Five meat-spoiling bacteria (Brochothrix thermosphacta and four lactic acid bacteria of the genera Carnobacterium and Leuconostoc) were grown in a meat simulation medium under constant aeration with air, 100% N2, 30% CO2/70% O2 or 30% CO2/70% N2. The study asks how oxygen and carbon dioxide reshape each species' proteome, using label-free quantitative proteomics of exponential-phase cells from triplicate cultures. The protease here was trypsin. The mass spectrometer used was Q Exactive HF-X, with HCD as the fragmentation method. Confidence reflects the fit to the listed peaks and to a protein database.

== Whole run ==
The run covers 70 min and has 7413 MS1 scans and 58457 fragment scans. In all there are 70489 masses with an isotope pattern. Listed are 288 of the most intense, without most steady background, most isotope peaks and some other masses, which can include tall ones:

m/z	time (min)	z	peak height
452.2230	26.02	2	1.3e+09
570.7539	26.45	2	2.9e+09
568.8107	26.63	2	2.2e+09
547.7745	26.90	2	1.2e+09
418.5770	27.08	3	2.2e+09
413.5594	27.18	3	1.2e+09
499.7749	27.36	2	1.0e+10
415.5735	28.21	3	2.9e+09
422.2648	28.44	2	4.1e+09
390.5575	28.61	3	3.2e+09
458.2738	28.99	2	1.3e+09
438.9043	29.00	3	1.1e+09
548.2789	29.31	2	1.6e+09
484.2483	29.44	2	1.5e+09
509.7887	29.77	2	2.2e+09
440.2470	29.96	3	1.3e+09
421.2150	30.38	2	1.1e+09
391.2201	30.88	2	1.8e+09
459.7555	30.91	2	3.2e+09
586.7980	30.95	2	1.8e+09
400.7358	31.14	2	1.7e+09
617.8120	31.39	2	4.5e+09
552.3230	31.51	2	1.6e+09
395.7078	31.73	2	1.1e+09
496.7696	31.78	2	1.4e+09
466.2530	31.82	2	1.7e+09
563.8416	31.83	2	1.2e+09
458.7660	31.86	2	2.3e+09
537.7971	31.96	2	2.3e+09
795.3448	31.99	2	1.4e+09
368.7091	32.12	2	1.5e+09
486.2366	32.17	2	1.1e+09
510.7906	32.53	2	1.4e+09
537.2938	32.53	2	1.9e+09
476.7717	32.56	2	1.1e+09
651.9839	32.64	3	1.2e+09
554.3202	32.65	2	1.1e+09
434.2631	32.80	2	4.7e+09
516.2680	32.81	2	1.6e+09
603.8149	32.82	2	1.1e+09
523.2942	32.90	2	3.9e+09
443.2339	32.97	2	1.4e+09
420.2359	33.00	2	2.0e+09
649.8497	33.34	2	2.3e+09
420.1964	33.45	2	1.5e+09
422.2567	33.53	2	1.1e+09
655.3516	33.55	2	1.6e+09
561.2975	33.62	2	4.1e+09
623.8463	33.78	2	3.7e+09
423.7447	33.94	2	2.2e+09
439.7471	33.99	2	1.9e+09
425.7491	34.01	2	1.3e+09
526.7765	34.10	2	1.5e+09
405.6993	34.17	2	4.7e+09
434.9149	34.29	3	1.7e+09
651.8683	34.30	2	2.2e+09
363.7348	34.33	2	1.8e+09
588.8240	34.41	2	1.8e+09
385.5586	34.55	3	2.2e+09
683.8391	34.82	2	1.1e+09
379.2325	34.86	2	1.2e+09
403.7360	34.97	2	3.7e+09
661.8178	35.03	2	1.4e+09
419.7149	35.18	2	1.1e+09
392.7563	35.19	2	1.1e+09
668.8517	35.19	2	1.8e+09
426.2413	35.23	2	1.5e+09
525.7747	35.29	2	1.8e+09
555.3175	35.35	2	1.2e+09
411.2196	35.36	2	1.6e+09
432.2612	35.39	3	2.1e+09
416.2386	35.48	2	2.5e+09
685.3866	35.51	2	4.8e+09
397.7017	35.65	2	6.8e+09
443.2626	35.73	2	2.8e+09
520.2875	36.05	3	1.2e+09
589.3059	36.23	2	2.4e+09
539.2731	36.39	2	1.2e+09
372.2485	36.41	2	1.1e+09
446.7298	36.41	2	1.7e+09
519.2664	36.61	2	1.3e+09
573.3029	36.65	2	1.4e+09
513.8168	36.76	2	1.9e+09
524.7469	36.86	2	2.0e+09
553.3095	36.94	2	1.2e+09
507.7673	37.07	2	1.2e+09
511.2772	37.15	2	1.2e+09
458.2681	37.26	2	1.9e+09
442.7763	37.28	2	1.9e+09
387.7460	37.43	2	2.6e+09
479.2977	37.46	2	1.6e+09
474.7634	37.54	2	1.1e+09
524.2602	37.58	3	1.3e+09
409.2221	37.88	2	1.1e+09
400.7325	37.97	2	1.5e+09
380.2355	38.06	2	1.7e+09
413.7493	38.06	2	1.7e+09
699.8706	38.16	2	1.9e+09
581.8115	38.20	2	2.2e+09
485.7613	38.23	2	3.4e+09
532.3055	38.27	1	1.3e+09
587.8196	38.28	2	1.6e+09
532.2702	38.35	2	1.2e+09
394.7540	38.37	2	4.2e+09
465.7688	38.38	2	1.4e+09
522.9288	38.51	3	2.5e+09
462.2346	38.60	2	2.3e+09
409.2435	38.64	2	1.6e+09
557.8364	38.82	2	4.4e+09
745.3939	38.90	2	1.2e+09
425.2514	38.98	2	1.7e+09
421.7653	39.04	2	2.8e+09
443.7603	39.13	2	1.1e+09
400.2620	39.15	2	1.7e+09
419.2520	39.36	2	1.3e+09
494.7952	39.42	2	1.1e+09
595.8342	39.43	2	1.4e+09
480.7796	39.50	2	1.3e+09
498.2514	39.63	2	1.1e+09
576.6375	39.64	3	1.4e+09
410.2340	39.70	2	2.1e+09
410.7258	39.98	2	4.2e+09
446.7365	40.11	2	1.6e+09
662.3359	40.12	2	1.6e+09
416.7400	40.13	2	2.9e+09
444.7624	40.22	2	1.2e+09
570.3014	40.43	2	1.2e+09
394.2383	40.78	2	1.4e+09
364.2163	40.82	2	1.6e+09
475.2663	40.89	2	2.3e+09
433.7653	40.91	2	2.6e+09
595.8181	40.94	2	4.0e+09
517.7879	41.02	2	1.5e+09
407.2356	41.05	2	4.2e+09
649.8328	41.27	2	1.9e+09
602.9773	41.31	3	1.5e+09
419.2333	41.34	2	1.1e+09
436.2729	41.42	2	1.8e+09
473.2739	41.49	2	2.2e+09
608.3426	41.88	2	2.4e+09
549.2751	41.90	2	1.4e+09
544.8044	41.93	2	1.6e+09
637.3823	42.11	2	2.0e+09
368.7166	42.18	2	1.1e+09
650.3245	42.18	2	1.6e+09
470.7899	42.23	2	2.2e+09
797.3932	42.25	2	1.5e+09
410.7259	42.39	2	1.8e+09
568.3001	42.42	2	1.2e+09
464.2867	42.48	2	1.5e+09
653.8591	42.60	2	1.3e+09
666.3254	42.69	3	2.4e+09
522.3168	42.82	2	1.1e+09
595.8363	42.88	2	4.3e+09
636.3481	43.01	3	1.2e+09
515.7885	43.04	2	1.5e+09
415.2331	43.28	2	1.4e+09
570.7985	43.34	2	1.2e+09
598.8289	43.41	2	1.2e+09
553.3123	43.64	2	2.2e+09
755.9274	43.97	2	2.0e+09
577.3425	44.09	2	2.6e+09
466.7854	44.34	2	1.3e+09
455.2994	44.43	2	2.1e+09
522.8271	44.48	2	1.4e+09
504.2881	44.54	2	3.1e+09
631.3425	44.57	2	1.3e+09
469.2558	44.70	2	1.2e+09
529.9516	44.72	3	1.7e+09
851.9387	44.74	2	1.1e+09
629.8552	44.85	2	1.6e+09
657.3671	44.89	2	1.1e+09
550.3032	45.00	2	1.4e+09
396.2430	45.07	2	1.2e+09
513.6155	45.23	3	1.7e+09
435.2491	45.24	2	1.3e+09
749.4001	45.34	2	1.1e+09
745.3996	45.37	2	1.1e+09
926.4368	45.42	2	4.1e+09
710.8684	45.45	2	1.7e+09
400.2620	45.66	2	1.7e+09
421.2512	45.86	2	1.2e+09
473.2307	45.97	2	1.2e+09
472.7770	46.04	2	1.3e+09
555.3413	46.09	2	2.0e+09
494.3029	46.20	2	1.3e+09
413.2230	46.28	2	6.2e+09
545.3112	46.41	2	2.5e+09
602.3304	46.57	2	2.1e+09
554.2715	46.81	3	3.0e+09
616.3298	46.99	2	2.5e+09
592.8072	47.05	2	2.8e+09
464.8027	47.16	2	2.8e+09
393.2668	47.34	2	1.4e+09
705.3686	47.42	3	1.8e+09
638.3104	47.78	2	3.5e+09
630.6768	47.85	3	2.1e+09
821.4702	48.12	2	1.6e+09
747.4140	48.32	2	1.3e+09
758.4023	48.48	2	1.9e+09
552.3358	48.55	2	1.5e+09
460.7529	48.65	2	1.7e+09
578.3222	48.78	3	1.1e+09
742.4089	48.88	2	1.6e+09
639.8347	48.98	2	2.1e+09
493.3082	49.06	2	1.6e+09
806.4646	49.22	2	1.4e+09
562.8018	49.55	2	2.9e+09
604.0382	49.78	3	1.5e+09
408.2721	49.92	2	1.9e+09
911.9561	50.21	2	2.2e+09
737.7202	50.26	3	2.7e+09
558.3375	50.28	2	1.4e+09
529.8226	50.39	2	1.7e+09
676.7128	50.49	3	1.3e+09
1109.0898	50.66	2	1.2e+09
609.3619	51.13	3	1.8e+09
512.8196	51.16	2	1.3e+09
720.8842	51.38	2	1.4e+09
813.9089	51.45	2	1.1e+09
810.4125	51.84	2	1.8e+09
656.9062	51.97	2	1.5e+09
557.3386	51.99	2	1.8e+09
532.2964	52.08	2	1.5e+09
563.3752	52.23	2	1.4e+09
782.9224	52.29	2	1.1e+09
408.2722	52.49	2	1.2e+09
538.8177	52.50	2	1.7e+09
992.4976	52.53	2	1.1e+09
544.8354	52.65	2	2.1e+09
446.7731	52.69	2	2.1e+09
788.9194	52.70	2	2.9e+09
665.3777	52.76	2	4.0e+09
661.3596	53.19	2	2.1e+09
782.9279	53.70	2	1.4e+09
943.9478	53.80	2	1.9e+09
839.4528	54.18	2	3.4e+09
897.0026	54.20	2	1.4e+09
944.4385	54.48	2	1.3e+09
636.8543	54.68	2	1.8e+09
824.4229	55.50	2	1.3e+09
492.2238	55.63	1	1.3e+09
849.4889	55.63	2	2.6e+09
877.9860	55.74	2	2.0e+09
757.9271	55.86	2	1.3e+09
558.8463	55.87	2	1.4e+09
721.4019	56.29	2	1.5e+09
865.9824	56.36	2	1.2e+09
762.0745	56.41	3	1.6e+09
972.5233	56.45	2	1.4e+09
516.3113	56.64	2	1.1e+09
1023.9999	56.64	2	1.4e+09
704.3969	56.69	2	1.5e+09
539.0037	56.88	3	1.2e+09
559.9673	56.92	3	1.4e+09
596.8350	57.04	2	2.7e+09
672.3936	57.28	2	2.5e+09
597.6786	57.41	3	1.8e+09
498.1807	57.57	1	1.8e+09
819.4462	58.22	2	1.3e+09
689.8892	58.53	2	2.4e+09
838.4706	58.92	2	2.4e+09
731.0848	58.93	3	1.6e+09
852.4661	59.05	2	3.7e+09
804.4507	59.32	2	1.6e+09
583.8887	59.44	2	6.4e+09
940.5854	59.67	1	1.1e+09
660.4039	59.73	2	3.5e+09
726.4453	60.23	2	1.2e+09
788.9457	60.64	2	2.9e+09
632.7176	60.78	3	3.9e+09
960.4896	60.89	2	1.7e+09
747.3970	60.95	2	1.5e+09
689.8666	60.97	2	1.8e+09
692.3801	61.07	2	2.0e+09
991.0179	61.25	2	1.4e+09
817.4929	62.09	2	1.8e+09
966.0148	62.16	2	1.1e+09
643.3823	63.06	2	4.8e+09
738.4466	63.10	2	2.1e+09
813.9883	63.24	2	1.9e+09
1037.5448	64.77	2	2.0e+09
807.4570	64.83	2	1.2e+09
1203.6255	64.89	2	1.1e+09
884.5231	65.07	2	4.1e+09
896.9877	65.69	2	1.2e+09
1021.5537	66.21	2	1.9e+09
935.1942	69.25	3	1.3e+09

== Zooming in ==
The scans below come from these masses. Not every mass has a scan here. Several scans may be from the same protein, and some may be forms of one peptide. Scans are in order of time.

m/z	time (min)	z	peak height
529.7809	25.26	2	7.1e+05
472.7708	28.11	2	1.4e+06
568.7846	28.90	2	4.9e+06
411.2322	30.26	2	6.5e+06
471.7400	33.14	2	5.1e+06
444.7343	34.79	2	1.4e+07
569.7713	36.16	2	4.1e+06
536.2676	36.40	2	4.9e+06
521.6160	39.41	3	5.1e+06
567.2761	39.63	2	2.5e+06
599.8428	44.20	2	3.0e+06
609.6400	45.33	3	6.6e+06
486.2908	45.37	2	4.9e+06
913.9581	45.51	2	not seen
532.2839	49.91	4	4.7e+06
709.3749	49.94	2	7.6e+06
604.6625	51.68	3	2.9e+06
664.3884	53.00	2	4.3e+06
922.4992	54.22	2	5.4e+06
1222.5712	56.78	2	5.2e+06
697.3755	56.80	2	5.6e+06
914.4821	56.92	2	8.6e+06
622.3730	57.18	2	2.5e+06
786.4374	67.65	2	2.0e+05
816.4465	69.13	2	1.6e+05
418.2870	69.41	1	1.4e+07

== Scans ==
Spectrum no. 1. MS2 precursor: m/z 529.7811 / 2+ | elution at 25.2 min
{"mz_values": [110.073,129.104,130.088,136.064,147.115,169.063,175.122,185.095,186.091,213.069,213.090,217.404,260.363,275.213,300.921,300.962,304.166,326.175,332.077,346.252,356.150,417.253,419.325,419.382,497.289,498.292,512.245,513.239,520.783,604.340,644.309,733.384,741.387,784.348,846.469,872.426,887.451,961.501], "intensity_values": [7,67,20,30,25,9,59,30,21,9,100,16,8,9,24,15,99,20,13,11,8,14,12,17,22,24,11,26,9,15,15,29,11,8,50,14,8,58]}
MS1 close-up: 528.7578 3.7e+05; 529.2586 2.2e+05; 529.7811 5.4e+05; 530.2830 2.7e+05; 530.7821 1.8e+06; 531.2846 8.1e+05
Best match: PDIEEEAKK
Reliability: near certain
Peak labels: {"147.115": "y1", "275.213": "y2", "346.252": "y3", "604.340": "y5", "733.384": "y6", "846.469": "y7", "961.501": "y8", "213.090": "b2", "326.175": "b3", "784.348": "b7", "129.104": "y1-H2O", "130.088": "y1-NH3", "185.095": "a2"}

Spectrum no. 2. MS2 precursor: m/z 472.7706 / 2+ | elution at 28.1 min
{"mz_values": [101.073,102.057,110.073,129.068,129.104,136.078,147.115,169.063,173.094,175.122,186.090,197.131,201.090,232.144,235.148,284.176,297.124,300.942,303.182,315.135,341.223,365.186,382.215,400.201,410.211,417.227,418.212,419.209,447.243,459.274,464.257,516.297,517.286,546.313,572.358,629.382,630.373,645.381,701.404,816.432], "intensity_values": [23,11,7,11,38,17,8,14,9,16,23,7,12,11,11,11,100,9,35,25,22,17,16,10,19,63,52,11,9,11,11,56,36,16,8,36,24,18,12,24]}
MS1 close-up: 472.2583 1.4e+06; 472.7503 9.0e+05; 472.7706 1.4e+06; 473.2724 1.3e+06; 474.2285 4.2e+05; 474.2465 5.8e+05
Best match: EAVVVYHK
Reliability: very likely
Peak labels: {"147.115": "y1", "284.176": "y2", "447.243": "y3", "546.313": "y4", "645.381": "y5", "201.090": "b2", "129.104": "y1-H2O", "102.057": "a1", "173.094": "a2", "464.257": "prec-NH3^2", "110.073": "imm H", "136.078": "imm Y"}
Another precursor seems to contribute: EGQLVNAGR (2+), giving y1 175.122, y2 232.144, y3 303.182, b3 315.135, y4 417.227, y5 516.297, y6 629.382

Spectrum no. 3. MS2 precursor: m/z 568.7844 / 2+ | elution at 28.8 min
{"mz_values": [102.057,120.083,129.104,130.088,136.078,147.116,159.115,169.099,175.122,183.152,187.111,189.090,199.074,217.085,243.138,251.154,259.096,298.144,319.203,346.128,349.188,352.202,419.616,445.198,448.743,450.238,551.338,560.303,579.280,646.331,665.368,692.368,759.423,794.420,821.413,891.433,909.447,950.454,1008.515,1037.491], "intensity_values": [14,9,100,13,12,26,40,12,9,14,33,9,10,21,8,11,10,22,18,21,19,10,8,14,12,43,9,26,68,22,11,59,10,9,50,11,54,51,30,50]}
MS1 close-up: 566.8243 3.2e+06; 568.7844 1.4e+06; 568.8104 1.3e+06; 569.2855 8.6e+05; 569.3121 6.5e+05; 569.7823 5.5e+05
Best match: VSEELETSSR
Reliability: near certain
Peak labels: {"175.122": "y1", "349.188": "y3", "450.238": "y4", "579.280": "y5", "692.368": "y6", "821.413": "y7", "950.454": "y8", "1037.491": "y9", "187.111": "b2", "445.198": "b4", "169.099": "b2-H2O", "298.144": "b3-H2O", "159.115": "a2", "189.090": "internal-TS", "199.074": "internal-SE-H2O", "217.085": "internal-SE", "243.138": "internal-EL", "259.096": "internal-EE", "346.128": "internal-SEE", "102.057": "imm E"}
Another precursor seems to contribute: KVDEAYGAGVK (2+), giving y1 147.116, y7 665.368, y8 794.420, b9 891.433, y9 909.447, y10 1008.515

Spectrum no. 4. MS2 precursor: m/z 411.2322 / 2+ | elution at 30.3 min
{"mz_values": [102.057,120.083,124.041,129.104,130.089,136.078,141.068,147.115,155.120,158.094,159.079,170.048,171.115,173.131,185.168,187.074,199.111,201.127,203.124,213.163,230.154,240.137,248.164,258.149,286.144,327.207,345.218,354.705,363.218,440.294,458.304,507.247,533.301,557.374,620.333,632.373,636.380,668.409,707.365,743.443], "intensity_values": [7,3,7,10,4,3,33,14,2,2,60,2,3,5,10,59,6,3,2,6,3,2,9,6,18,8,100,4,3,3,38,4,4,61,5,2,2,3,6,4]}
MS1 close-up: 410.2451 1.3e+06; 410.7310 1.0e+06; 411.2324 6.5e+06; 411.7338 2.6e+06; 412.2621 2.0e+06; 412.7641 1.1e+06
Best match: LSISSGEK via the M+1 peak
Reliability: likely
Peak labels: {"147.115": "y1", "507.247": "y5", "620.333": "y6", "707.365": "y7", "201.127": "b2", "129.104": "y1-H2O", "130.089": "y1-NH3", "258.149": "y2-H2O", "173.131": "a2", "102.057": "imm E"}

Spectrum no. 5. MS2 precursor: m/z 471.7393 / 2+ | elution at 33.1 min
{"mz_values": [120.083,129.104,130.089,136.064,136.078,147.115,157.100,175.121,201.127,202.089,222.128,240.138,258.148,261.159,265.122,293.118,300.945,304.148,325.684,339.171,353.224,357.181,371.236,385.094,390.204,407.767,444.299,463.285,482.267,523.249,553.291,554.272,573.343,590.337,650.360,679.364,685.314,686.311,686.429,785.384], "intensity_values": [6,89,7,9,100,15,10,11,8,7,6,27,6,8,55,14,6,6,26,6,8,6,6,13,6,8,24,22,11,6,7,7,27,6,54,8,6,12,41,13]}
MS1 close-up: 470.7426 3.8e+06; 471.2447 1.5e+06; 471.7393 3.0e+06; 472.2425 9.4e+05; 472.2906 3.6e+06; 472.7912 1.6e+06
Best match: YEPASTFK
Reliability: near certain
Peak labels: {"147.115": "y1", "482.267": "y4", "650.360": "y6", "325.684": "y6^2", "390.204": "y7^2", "293.118": "b2", "129.104": "y1-H2O", "130.089": "y1-NH3", "265.122": "a2", "357.181": "internal-PAST", "120.083": "imm F", "136.078": "imm Y"}

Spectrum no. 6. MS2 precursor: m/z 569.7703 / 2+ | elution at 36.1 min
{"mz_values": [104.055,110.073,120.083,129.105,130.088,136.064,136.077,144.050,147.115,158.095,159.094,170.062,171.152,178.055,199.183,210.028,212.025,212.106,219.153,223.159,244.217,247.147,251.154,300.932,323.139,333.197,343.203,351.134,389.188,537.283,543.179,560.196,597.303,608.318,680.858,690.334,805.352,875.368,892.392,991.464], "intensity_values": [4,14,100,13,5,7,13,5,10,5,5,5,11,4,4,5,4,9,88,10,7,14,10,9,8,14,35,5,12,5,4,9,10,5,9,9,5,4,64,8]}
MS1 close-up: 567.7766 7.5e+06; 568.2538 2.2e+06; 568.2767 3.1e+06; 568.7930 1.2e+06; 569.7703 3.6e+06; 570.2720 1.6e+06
Best match: FVSDNNEWK
Reliability: near certain
Peak labels: {"147.115": "y1", "333.197": "y2", "690.334": "y5", "805.352": "y6", "892.392": "y7", "991.464": "y8", "247.147": "b2", "129.105": "y1-H2O", "130.088": "y1-NH3", "875.368": "y7-NH3", "219.153": "a2", "120.083": "imm F", "159.094": "imm W"}

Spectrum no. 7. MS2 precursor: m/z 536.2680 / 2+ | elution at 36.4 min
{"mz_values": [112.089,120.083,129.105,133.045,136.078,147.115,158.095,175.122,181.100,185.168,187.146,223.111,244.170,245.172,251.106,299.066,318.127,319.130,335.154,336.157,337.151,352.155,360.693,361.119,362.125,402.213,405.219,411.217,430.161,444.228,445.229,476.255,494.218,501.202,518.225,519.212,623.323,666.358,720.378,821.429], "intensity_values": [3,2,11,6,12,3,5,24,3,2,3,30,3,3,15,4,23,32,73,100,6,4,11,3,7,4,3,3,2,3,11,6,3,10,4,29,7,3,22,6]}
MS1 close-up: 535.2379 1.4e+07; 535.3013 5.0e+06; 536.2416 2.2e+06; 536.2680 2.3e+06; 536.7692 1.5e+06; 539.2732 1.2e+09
Best match: SYTPFANSGK
Reliability: near certain
Peak labels: {"147.115": "y1", "405.219": "y4", "476.255": "y5", "623.323": "y6", "720.378": "y7", "360.693": "y7^2", "821.429": "y8", "411.217": "y8^2", "251.106": "b2", "352.155": "b3", "129.105": "y1-H2O", "402.213": "y8-H2O^2", "223.111": "a2", "120.083": "imm F", "136.078": "imm Y"}

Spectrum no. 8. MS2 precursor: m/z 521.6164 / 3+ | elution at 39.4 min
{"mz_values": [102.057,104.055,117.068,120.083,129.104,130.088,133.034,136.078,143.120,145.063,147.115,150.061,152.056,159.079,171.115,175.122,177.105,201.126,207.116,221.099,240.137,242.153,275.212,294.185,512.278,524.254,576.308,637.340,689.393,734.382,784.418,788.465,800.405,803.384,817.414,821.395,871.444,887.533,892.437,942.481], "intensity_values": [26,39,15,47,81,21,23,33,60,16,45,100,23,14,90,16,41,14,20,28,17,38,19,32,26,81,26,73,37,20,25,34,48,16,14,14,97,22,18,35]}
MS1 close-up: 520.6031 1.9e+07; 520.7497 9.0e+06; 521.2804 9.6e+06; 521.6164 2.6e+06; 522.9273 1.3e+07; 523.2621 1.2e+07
Best match: GSENSSLVVLDADKK via the M+1 peak
Reliability: near certain
Peak labels: {"147.115": "y1", "275.212": "y2", "576.308": "y5", "689.393": "y6", "788.465": "y7", "887.533": "y8", "145.063": "b2", "129.104": "y1-H2O", "130.088": "y1-NH3", "117.068": "a2", "102.057": "imm E"}

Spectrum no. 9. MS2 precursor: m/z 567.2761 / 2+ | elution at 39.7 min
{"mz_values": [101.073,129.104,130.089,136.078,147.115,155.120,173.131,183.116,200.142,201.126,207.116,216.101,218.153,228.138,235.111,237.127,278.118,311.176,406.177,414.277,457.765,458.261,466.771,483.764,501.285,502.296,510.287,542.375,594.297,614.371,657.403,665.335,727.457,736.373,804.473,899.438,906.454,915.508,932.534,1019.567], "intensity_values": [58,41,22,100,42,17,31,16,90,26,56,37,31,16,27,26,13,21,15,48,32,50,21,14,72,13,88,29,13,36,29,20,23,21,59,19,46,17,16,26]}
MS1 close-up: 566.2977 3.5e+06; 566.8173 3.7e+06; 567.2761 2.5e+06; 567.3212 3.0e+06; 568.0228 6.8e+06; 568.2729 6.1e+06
Best match: AYYAAFANDK
Reliability: near certain
Peak labels: {"147.115": "y1", "594.297": "y5", "665.335": "y6", "736.373": "y7", "899.438": "y8", "235.111": "b2", "129.104": "y1-H2O", "130.089": "y1-NH3", "207.116": "a2", "136.078": "imm Y"}
Another precursor seems to contribute: YNQLLPTQR (2+), giving b2 278.118, b3 406.177, y4 501.285, y5 614.371, y6 727.457

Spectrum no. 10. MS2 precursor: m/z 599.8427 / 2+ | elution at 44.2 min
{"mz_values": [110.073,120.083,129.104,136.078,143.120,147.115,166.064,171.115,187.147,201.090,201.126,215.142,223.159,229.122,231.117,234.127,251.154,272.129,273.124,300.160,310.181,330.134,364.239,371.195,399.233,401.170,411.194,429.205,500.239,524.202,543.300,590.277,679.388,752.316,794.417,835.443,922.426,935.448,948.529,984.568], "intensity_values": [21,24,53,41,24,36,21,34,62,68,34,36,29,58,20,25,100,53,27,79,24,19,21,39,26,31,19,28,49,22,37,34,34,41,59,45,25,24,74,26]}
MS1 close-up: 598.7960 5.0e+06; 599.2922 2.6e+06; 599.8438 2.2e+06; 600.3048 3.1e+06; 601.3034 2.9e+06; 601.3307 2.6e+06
Best match: LHIETFSPVR
Reliability: very likely
Peak labels: {"835.443": "y7", "948.529": "y8", "543.300": "y9^2", "251.154": "b2", "364.239": "b3", "223.159": "a2", "110.073": "imm H", "120.083": "imm F"}

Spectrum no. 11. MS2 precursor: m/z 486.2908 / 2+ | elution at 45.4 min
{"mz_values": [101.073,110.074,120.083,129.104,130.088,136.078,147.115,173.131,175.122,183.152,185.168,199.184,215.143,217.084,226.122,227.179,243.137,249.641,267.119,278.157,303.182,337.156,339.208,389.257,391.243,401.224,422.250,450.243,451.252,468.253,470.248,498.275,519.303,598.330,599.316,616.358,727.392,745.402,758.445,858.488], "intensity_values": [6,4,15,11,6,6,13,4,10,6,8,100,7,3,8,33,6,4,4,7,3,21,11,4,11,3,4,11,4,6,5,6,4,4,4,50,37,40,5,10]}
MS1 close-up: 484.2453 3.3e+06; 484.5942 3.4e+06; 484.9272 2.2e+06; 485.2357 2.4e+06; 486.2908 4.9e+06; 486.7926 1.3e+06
Best match: LIEPQLMK
Reliability: near certain
Peak labels: {"147.115": "y1", "278.157": "y2", "391.243": "y3", "519.303": "y4", "616.358": "y5", "745.402": "y6", "858.488": "y7", "227.179": "b2", "129.104": "y1-H2O", "130.088": "y1-NH3", "727.392": "y6-H2O", "199.184": "a2", "215.143": "internal-IE-CO", "226.122": "internal-PQ", "243.137": "internal-IE", "339.208": "internal-PQL", "468.253": "internal-IEPQ", "470.248": "internal-PQLM", "101.073": "imm Q"}

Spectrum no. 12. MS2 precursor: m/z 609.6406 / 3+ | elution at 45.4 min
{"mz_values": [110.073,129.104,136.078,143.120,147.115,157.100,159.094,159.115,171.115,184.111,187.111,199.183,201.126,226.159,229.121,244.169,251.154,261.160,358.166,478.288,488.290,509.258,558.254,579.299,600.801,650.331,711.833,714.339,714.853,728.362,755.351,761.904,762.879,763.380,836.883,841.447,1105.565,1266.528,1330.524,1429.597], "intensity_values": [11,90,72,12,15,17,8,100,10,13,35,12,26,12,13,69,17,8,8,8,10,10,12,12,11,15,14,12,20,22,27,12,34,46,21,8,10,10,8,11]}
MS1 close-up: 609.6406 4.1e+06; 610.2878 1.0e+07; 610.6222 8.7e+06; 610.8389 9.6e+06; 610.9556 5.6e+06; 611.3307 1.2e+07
Best match: DLEAVVSDSQGTAHELR
Reliability: toss-up
Peak labels: {"229.121": "b2", "358.166": "b3", "201.126": "a2", "110.073": "imm H"}

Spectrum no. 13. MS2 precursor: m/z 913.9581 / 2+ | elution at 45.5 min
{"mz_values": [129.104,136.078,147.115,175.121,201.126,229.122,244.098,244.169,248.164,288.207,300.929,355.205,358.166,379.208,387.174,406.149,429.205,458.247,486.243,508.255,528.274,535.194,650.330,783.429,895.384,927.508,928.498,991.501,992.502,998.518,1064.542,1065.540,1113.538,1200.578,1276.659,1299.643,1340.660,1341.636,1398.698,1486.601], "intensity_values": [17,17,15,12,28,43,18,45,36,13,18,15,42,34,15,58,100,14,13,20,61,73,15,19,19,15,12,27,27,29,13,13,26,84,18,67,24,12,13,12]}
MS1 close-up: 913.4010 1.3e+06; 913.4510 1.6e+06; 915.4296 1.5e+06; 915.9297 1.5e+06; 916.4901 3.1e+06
Best match: DLEAVVSDSQGTAHELR
Reliability: near certain
Peak labels: {"175.121": "y1", "288.207": "y2", "783.429": "y7", "998.518": "y9", "1113.538": "y10", "1200.578": "y11", "1299.643": "y12", "650.330": "y12^2", "1398.698": "y13", "229.122": "b2", "358.166": "b3", "429.205": "b4", "528.274": "b5", "201.126": "a2"}

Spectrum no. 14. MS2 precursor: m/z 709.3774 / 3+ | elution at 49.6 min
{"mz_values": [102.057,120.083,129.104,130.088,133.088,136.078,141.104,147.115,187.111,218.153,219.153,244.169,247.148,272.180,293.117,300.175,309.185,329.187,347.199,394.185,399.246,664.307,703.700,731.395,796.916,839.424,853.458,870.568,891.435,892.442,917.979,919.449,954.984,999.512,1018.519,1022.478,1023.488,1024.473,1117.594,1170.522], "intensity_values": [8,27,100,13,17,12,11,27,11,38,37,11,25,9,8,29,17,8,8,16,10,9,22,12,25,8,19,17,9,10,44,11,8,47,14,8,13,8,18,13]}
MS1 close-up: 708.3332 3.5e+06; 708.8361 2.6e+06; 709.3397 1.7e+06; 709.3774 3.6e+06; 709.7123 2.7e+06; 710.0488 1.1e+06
Best match: KYEIMYIVRPDIEEEAK
Reliability: near certain
Peak labels: {"147.115": "y1", "218.153": "y2", "347.199": "y3", "731.395": "y12^2", "796.916": "y13^2", "853.458": "y14^2", "917.979": "y15^2", "999.512": "y16^2", "954.984": "b15^2", "129.104": "y1-H2O", "130.088": "y1-NH3", "329.187": "y3-H2O", "703.700": "prec-NH3^3", "102.057": "imm E", "136.078": "imm Y"}
Another precursor seems to contribute: FVM[Oxidation]MNIEGMEAK (2+), giving b2 247.148, b3 394.185, y6 664.307, y8 891.435, y9 1022.478

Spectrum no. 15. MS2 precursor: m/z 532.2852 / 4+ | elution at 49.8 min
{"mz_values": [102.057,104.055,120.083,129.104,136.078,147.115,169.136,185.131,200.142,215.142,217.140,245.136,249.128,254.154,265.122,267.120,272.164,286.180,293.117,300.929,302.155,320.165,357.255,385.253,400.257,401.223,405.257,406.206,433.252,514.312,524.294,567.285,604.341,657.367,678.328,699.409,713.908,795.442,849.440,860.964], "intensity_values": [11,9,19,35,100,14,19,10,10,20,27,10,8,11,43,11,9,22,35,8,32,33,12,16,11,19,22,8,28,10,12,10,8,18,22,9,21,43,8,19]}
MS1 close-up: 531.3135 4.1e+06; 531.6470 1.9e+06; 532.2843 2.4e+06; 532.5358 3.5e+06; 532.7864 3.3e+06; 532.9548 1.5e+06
Best match: YEIMYIVRPDIEEEAKK
Reliability: very likely
Peak labels: {"147.115": "y1", "604.341": "y5", "245.136": "y6^3", "657.367": "y11^2", "713.908": "y12^2", "795.442": "y13^2", "860.964": "y14^2", "293.117": "b2", "406.206": "b3", "129.104": "y1-H2O", "265.122": "a2", "102.057": "imm E", "104.055": "imm M", "136.078": "imm Y"}

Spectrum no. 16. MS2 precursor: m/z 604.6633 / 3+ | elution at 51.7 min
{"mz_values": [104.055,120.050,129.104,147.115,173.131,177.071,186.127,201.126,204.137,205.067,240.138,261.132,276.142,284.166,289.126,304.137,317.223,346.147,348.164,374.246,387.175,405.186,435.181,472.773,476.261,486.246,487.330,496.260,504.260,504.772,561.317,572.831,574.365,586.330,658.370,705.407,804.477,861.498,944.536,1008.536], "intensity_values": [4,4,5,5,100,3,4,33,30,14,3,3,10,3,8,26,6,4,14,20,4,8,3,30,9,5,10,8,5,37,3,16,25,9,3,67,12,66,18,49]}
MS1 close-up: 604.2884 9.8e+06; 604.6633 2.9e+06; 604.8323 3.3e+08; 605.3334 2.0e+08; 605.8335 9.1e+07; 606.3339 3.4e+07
Best match: unidentified

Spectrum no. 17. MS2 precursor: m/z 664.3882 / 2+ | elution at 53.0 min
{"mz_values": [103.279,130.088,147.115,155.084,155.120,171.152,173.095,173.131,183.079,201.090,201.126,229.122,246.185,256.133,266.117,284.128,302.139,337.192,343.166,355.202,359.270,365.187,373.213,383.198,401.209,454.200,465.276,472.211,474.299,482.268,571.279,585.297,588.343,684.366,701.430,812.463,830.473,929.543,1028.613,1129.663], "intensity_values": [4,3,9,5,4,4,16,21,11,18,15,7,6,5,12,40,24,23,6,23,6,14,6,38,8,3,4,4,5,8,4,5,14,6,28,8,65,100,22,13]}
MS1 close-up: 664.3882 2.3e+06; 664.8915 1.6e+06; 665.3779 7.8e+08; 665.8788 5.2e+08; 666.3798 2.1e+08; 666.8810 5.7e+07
Best match: no confident match

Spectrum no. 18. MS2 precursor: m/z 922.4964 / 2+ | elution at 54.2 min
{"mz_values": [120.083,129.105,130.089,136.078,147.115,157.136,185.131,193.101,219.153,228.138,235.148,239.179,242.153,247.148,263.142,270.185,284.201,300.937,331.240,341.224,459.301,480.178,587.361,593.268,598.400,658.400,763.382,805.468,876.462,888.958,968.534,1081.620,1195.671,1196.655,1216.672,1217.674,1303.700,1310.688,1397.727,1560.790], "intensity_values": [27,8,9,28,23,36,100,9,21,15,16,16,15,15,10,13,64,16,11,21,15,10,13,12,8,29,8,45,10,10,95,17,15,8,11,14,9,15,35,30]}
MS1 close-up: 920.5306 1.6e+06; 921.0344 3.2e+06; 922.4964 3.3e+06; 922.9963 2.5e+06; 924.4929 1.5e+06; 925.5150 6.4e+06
Best match: ALVYSDNIYFAQQAIK
Reliability: near certain
Peak labels: {"147.115": "y1", "331.240": "y3", "459.301": "y4", "587.361": "y5", "658.400": "y6", "805.468": "y7", "968.534": "y8", "1081.620": "y9", "1195.671": "y10", "1310.688": "y11", "1397.727": "y12", "1560.790": "y13", "185.131": "b2", "284.201": "b3", "763.382": "b7", "876.462": "b8", "129.105": "y1-H2O", "130.089": "y1-NH3", "157.136": "a2", "228.138": "internal-NI", "235.148": "internal-VY-CO", "263.142": "internal-VY", "480.178": "internal-YSDN", "120.083": "imm F", "136.078": "imm Y"}

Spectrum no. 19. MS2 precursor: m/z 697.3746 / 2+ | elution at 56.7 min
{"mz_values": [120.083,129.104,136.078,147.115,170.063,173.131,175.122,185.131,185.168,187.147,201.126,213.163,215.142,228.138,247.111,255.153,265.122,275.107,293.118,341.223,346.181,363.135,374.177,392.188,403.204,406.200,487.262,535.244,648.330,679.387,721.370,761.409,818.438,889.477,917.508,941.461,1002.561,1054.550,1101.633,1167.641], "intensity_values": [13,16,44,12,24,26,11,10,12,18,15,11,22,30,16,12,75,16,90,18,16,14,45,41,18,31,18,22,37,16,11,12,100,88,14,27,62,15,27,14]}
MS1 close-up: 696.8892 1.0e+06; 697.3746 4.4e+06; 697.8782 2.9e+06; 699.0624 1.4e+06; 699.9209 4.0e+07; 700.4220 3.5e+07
Best match: EYVLAGILEGSDK
Reliability: near certain
Peak labels: {"147.115": "y1", "406.200": "y4", "535.244": "y5", "648.330": "y6", "761.409": "y7", "818.438": "y8", "889.477": "y9", "1002.561": "y10", "1101.633": "y11", "293.118": "b2", "392.188": "b3", "129.104": "y1-H2O", "275.107": "b2-H2O", "374.177": "b3-H2O", "487.262": "b4-H2O", "265.122": "a2", "185.131": "internal-LA", "185.168": "internal-VL-CO", "213.163": "internal-VL", "341.223": "internal-VLAG", "136.078": "imm Y"}

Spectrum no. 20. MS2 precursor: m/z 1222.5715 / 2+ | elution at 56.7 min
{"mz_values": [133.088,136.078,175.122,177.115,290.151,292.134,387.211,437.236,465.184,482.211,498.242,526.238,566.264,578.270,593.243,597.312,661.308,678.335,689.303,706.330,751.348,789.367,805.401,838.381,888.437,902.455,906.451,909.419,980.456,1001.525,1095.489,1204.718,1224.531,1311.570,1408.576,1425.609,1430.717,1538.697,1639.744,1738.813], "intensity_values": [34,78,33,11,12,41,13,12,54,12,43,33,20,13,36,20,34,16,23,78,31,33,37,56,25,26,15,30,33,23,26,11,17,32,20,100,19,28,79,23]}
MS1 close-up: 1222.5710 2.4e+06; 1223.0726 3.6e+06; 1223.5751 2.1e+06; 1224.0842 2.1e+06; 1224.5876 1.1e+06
Best match: D[Dehydrated]GFYQLVTINSEDAASGQEFDR
Reliability: very likely
Peak labels: {"175.122": "y1", "290.151": "y2", "566.264": "y4", "751.348": "y6", "838.381": "y7", "909.419": "y8", "980.456": "y9", "1095.489": "y10", "1224.531": "y11", "1311.570": "y12", "1425.609": "y13", "1538.697": "y14", "1639.744": "y15", "1738.813": "y16", "465.184": "b4", "593.243": "b5", "706.330": "b6", "805.401": "b7", "906.451": "b8", "1408.576": "y13-NH3", "689.303": "b6-NH3", "888.437": "b8-H2O", "1001.525": "b9-H2O", "678.335": "a6", "292.134": "internal-YQ", "136.078": "imm Y"}

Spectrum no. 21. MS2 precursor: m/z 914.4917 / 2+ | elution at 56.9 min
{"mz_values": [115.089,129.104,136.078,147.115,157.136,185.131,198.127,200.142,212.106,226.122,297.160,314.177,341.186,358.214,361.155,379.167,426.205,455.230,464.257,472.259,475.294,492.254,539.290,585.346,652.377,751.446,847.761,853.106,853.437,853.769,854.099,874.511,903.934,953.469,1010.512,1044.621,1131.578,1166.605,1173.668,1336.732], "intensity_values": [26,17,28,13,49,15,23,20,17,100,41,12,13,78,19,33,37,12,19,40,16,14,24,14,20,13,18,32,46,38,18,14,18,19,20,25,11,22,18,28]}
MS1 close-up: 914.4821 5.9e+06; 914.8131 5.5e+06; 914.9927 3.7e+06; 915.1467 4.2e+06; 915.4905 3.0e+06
Best match: YTNIYEGINATITNIK
Reliability: very likely
Peak labels: {"147.115": "y1", "475.294": "y4", "874.511": "y8", "1044.621": "y10", "1173.668": "y11", "1336.732": "y12", "379.167": "b3", "492.254": "b4", "129.104": "y1-H2O", "361.155": "b3-H2O", "464.257": "a4", "136.078": "imm Y"}

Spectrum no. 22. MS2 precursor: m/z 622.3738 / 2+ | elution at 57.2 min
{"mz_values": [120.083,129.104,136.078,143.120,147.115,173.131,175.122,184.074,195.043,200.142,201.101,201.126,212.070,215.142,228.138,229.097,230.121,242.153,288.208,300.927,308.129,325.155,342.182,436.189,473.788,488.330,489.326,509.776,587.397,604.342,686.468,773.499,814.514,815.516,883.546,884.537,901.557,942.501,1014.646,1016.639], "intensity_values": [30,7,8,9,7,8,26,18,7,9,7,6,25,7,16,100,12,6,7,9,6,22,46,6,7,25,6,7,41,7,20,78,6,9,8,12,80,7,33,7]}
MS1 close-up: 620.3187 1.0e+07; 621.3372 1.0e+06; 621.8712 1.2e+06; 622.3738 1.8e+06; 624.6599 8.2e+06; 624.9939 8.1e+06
Best match: NNLQSVVSLLR via the M+1 peak
Reliability: near certain
Peak labels: {"175.122": "y1", "288.208": "y2", "488.330": "y4", "587.397": "y5", "686.468": "y6", "773.499": "y7", "901.557": "y8", "1014.646": "y9", "229.097": "b2", "342.182": "b3", "883.546": "y8-H2O", "884.537": "y8-NH3", "212.070": "b2-NH3", "325.155": "b3-NH3", "201.101": "a2", "173.131": "internal-SL-CO", "200.142": "internal-NL-CO", "201.126": "internal-SL", "228.138": "internal-NL", "242.153": "internal-LQ"}

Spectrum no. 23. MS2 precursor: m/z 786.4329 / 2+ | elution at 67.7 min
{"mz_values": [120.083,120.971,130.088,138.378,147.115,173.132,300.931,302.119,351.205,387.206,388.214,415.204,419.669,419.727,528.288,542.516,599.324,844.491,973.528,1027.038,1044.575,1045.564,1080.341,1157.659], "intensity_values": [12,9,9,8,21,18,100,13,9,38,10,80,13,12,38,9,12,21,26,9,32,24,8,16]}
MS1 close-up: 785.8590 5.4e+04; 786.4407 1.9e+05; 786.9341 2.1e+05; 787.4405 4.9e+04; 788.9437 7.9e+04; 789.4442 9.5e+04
Best match: FN[Ammonia-loss]GILAEGAEVIEVK
Reliability: toss-up
Peak labels: {"147.115": "y1", "844.491": "y8", "973.528": "y9", "1044.575": "y10", "1157.659": "y11", "302.119": "b3", "415.204": "b4", "528.288": "b5", "599.324": "b6", "130.088": "y1-NH3", "387.206": "a4", "120.083": "imm F"}

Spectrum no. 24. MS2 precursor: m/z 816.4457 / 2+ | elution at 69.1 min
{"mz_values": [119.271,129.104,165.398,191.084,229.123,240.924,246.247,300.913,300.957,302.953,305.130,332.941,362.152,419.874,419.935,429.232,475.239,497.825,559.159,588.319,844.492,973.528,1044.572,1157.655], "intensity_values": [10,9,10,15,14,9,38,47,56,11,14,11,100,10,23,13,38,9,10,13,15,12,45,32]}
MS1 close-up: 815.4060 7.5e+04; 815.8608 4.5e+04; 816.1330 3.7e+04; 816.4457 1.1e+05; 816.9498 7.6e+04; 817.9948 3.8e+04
Best match: [Carbamyl]-FNGILAEGAEVIEVK
Reliability: very likely
Peak labels: {"844.492": "y8", "973.528": "y9", "1044.572": "y10", "1157.655": "y11", "191.084": "b1", "305.130": "b2", "362.152": "b3", "475.239": "b4", "588.319": "b5", "129.104": "y1-H2O", "229.123": "internal-EV"}

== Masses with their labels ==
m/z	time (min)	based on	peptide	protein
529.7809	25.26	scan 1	PDIEEEAKK	rpsF
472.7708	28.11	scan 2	EAVVVYHK	histidine kinase (A0A1D2KUX5)
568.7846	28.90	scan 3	VSEELETSSR	histidine kinase (A0A1D2KUX5)
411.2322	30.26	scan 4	LSISSGEK via the M+1 peak (uncertain)	histidine kinase (A0A1D2KUX5), if the peptide is right
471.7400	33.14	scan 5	YEPASTFK	Penicillin-binding transpeptidase domain-containing protein (A0A1D2KUQ2)
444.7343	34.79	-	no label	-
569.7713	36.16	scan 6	FVSDNNEWK	Penicillin-binding transpeptidase domain-containing protein (A0A1D2KUQ2)
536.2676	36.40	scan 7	SYTPFANSGK	Penicillin-binding transpeptidase domain-containing protein (A0A1D2KUQ2)
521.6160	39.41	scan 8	GSENSSLVVLDADKK via the M+1 peak	Penicillin-binding transpeptidase domain-containing protein (A0A1D2KUQ2)
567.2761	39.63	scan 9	AYYAAFANDK	Penicillin-binding transpeptidase domain-containing protein (A0A1D2KUQ2)
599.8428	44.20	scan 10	LHIETFSPVR	Penicillin-binding transpeptidase domain-containing protein (A0A1D2KUQ2)
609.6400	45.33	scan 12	DLEAVVSDSQGTAHELR (uncertain)	Penicillin-binding transpeptidase domain-containing protein (A0A1D2KUQ2), if the peptide is right
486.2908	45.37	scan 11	LIEPQLMK	Penicillin-binding transpeptidase domain-containing protein (A0A1D2KUQ2)
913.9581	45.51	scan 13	DLEAVVSDSQGTAHELR	Penicillin-binding transpeptidase domain-containing protein (A0A1D2KUQ2)
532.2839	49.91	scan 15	YEIMYIVRPDIEEEAKK	rpsF
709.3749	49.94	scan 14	KYEIMYIVRPDIEEEAK	rpsF
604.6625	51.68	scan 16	no label	-
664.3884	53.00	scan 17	no label	-
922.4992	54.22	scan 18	ALVYSDNIYFAQQAIK	Penicillin-binding transpeptidase domain-containing protein (A0A1D2KUQ2)
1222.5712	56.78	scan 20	D[Dehydrated]GFYQLVTINSEDAASGQEFDR	rpsF
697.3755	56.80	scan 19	EYVLAGILEGSDK	Penicillin-binding transpeptidase domain-containing protein (A0A1D2KUQ2)
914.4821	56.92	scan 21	YTNIYEGINATITNIK	Penicillin-binding transpeptidase domain-containing protein (A0A1D2KUQ2)
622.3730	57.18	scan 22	NNLQSVVSLLR via the M+1 peak	histidine kinase (A0A1D2KUX5)
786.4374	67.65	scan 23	FN[Ammonia-loss]GILAEGAEVIEVK (only a guess)	rpsF, if the peptide is right
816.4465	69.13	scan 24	[Carbamyl]-FNGILAEGAEVIEVK	rpsF
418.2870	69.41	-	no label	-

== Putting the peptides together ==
- Scans 1, 14, 15, 20 and 24: 5 peptides of Small ribosomal subunit protein bS6 (rpsF, A0A1D2L7S2). These scans cover residues 3-20, 26-40 and 56-77 of its 96 residues. Scan 23 may belong here too.
- Scans 2, 3 and 22: 3 peptides of histidine kinase (CNY62_00215, A0A1D2KUX5). These scans cover residues 27-36, 53-60 and 277-287 of its 464 residues. Scan 4 may belong here too.
- Scans 5, 6, 7, 8, 9, 10, 11, 13, 18, 19 and 21: 11 peptides of Penicillin-binding transpeptidase domain-containing protein (BTBSAS_150067, A0A1D2KUQ2). These scans cover residues 83-98, 135-143, 161-170, 281-290, 345-352, 403-418, 479-496, 518-534 and 558-585 of its 604 residues. Scan 12 may belong here too.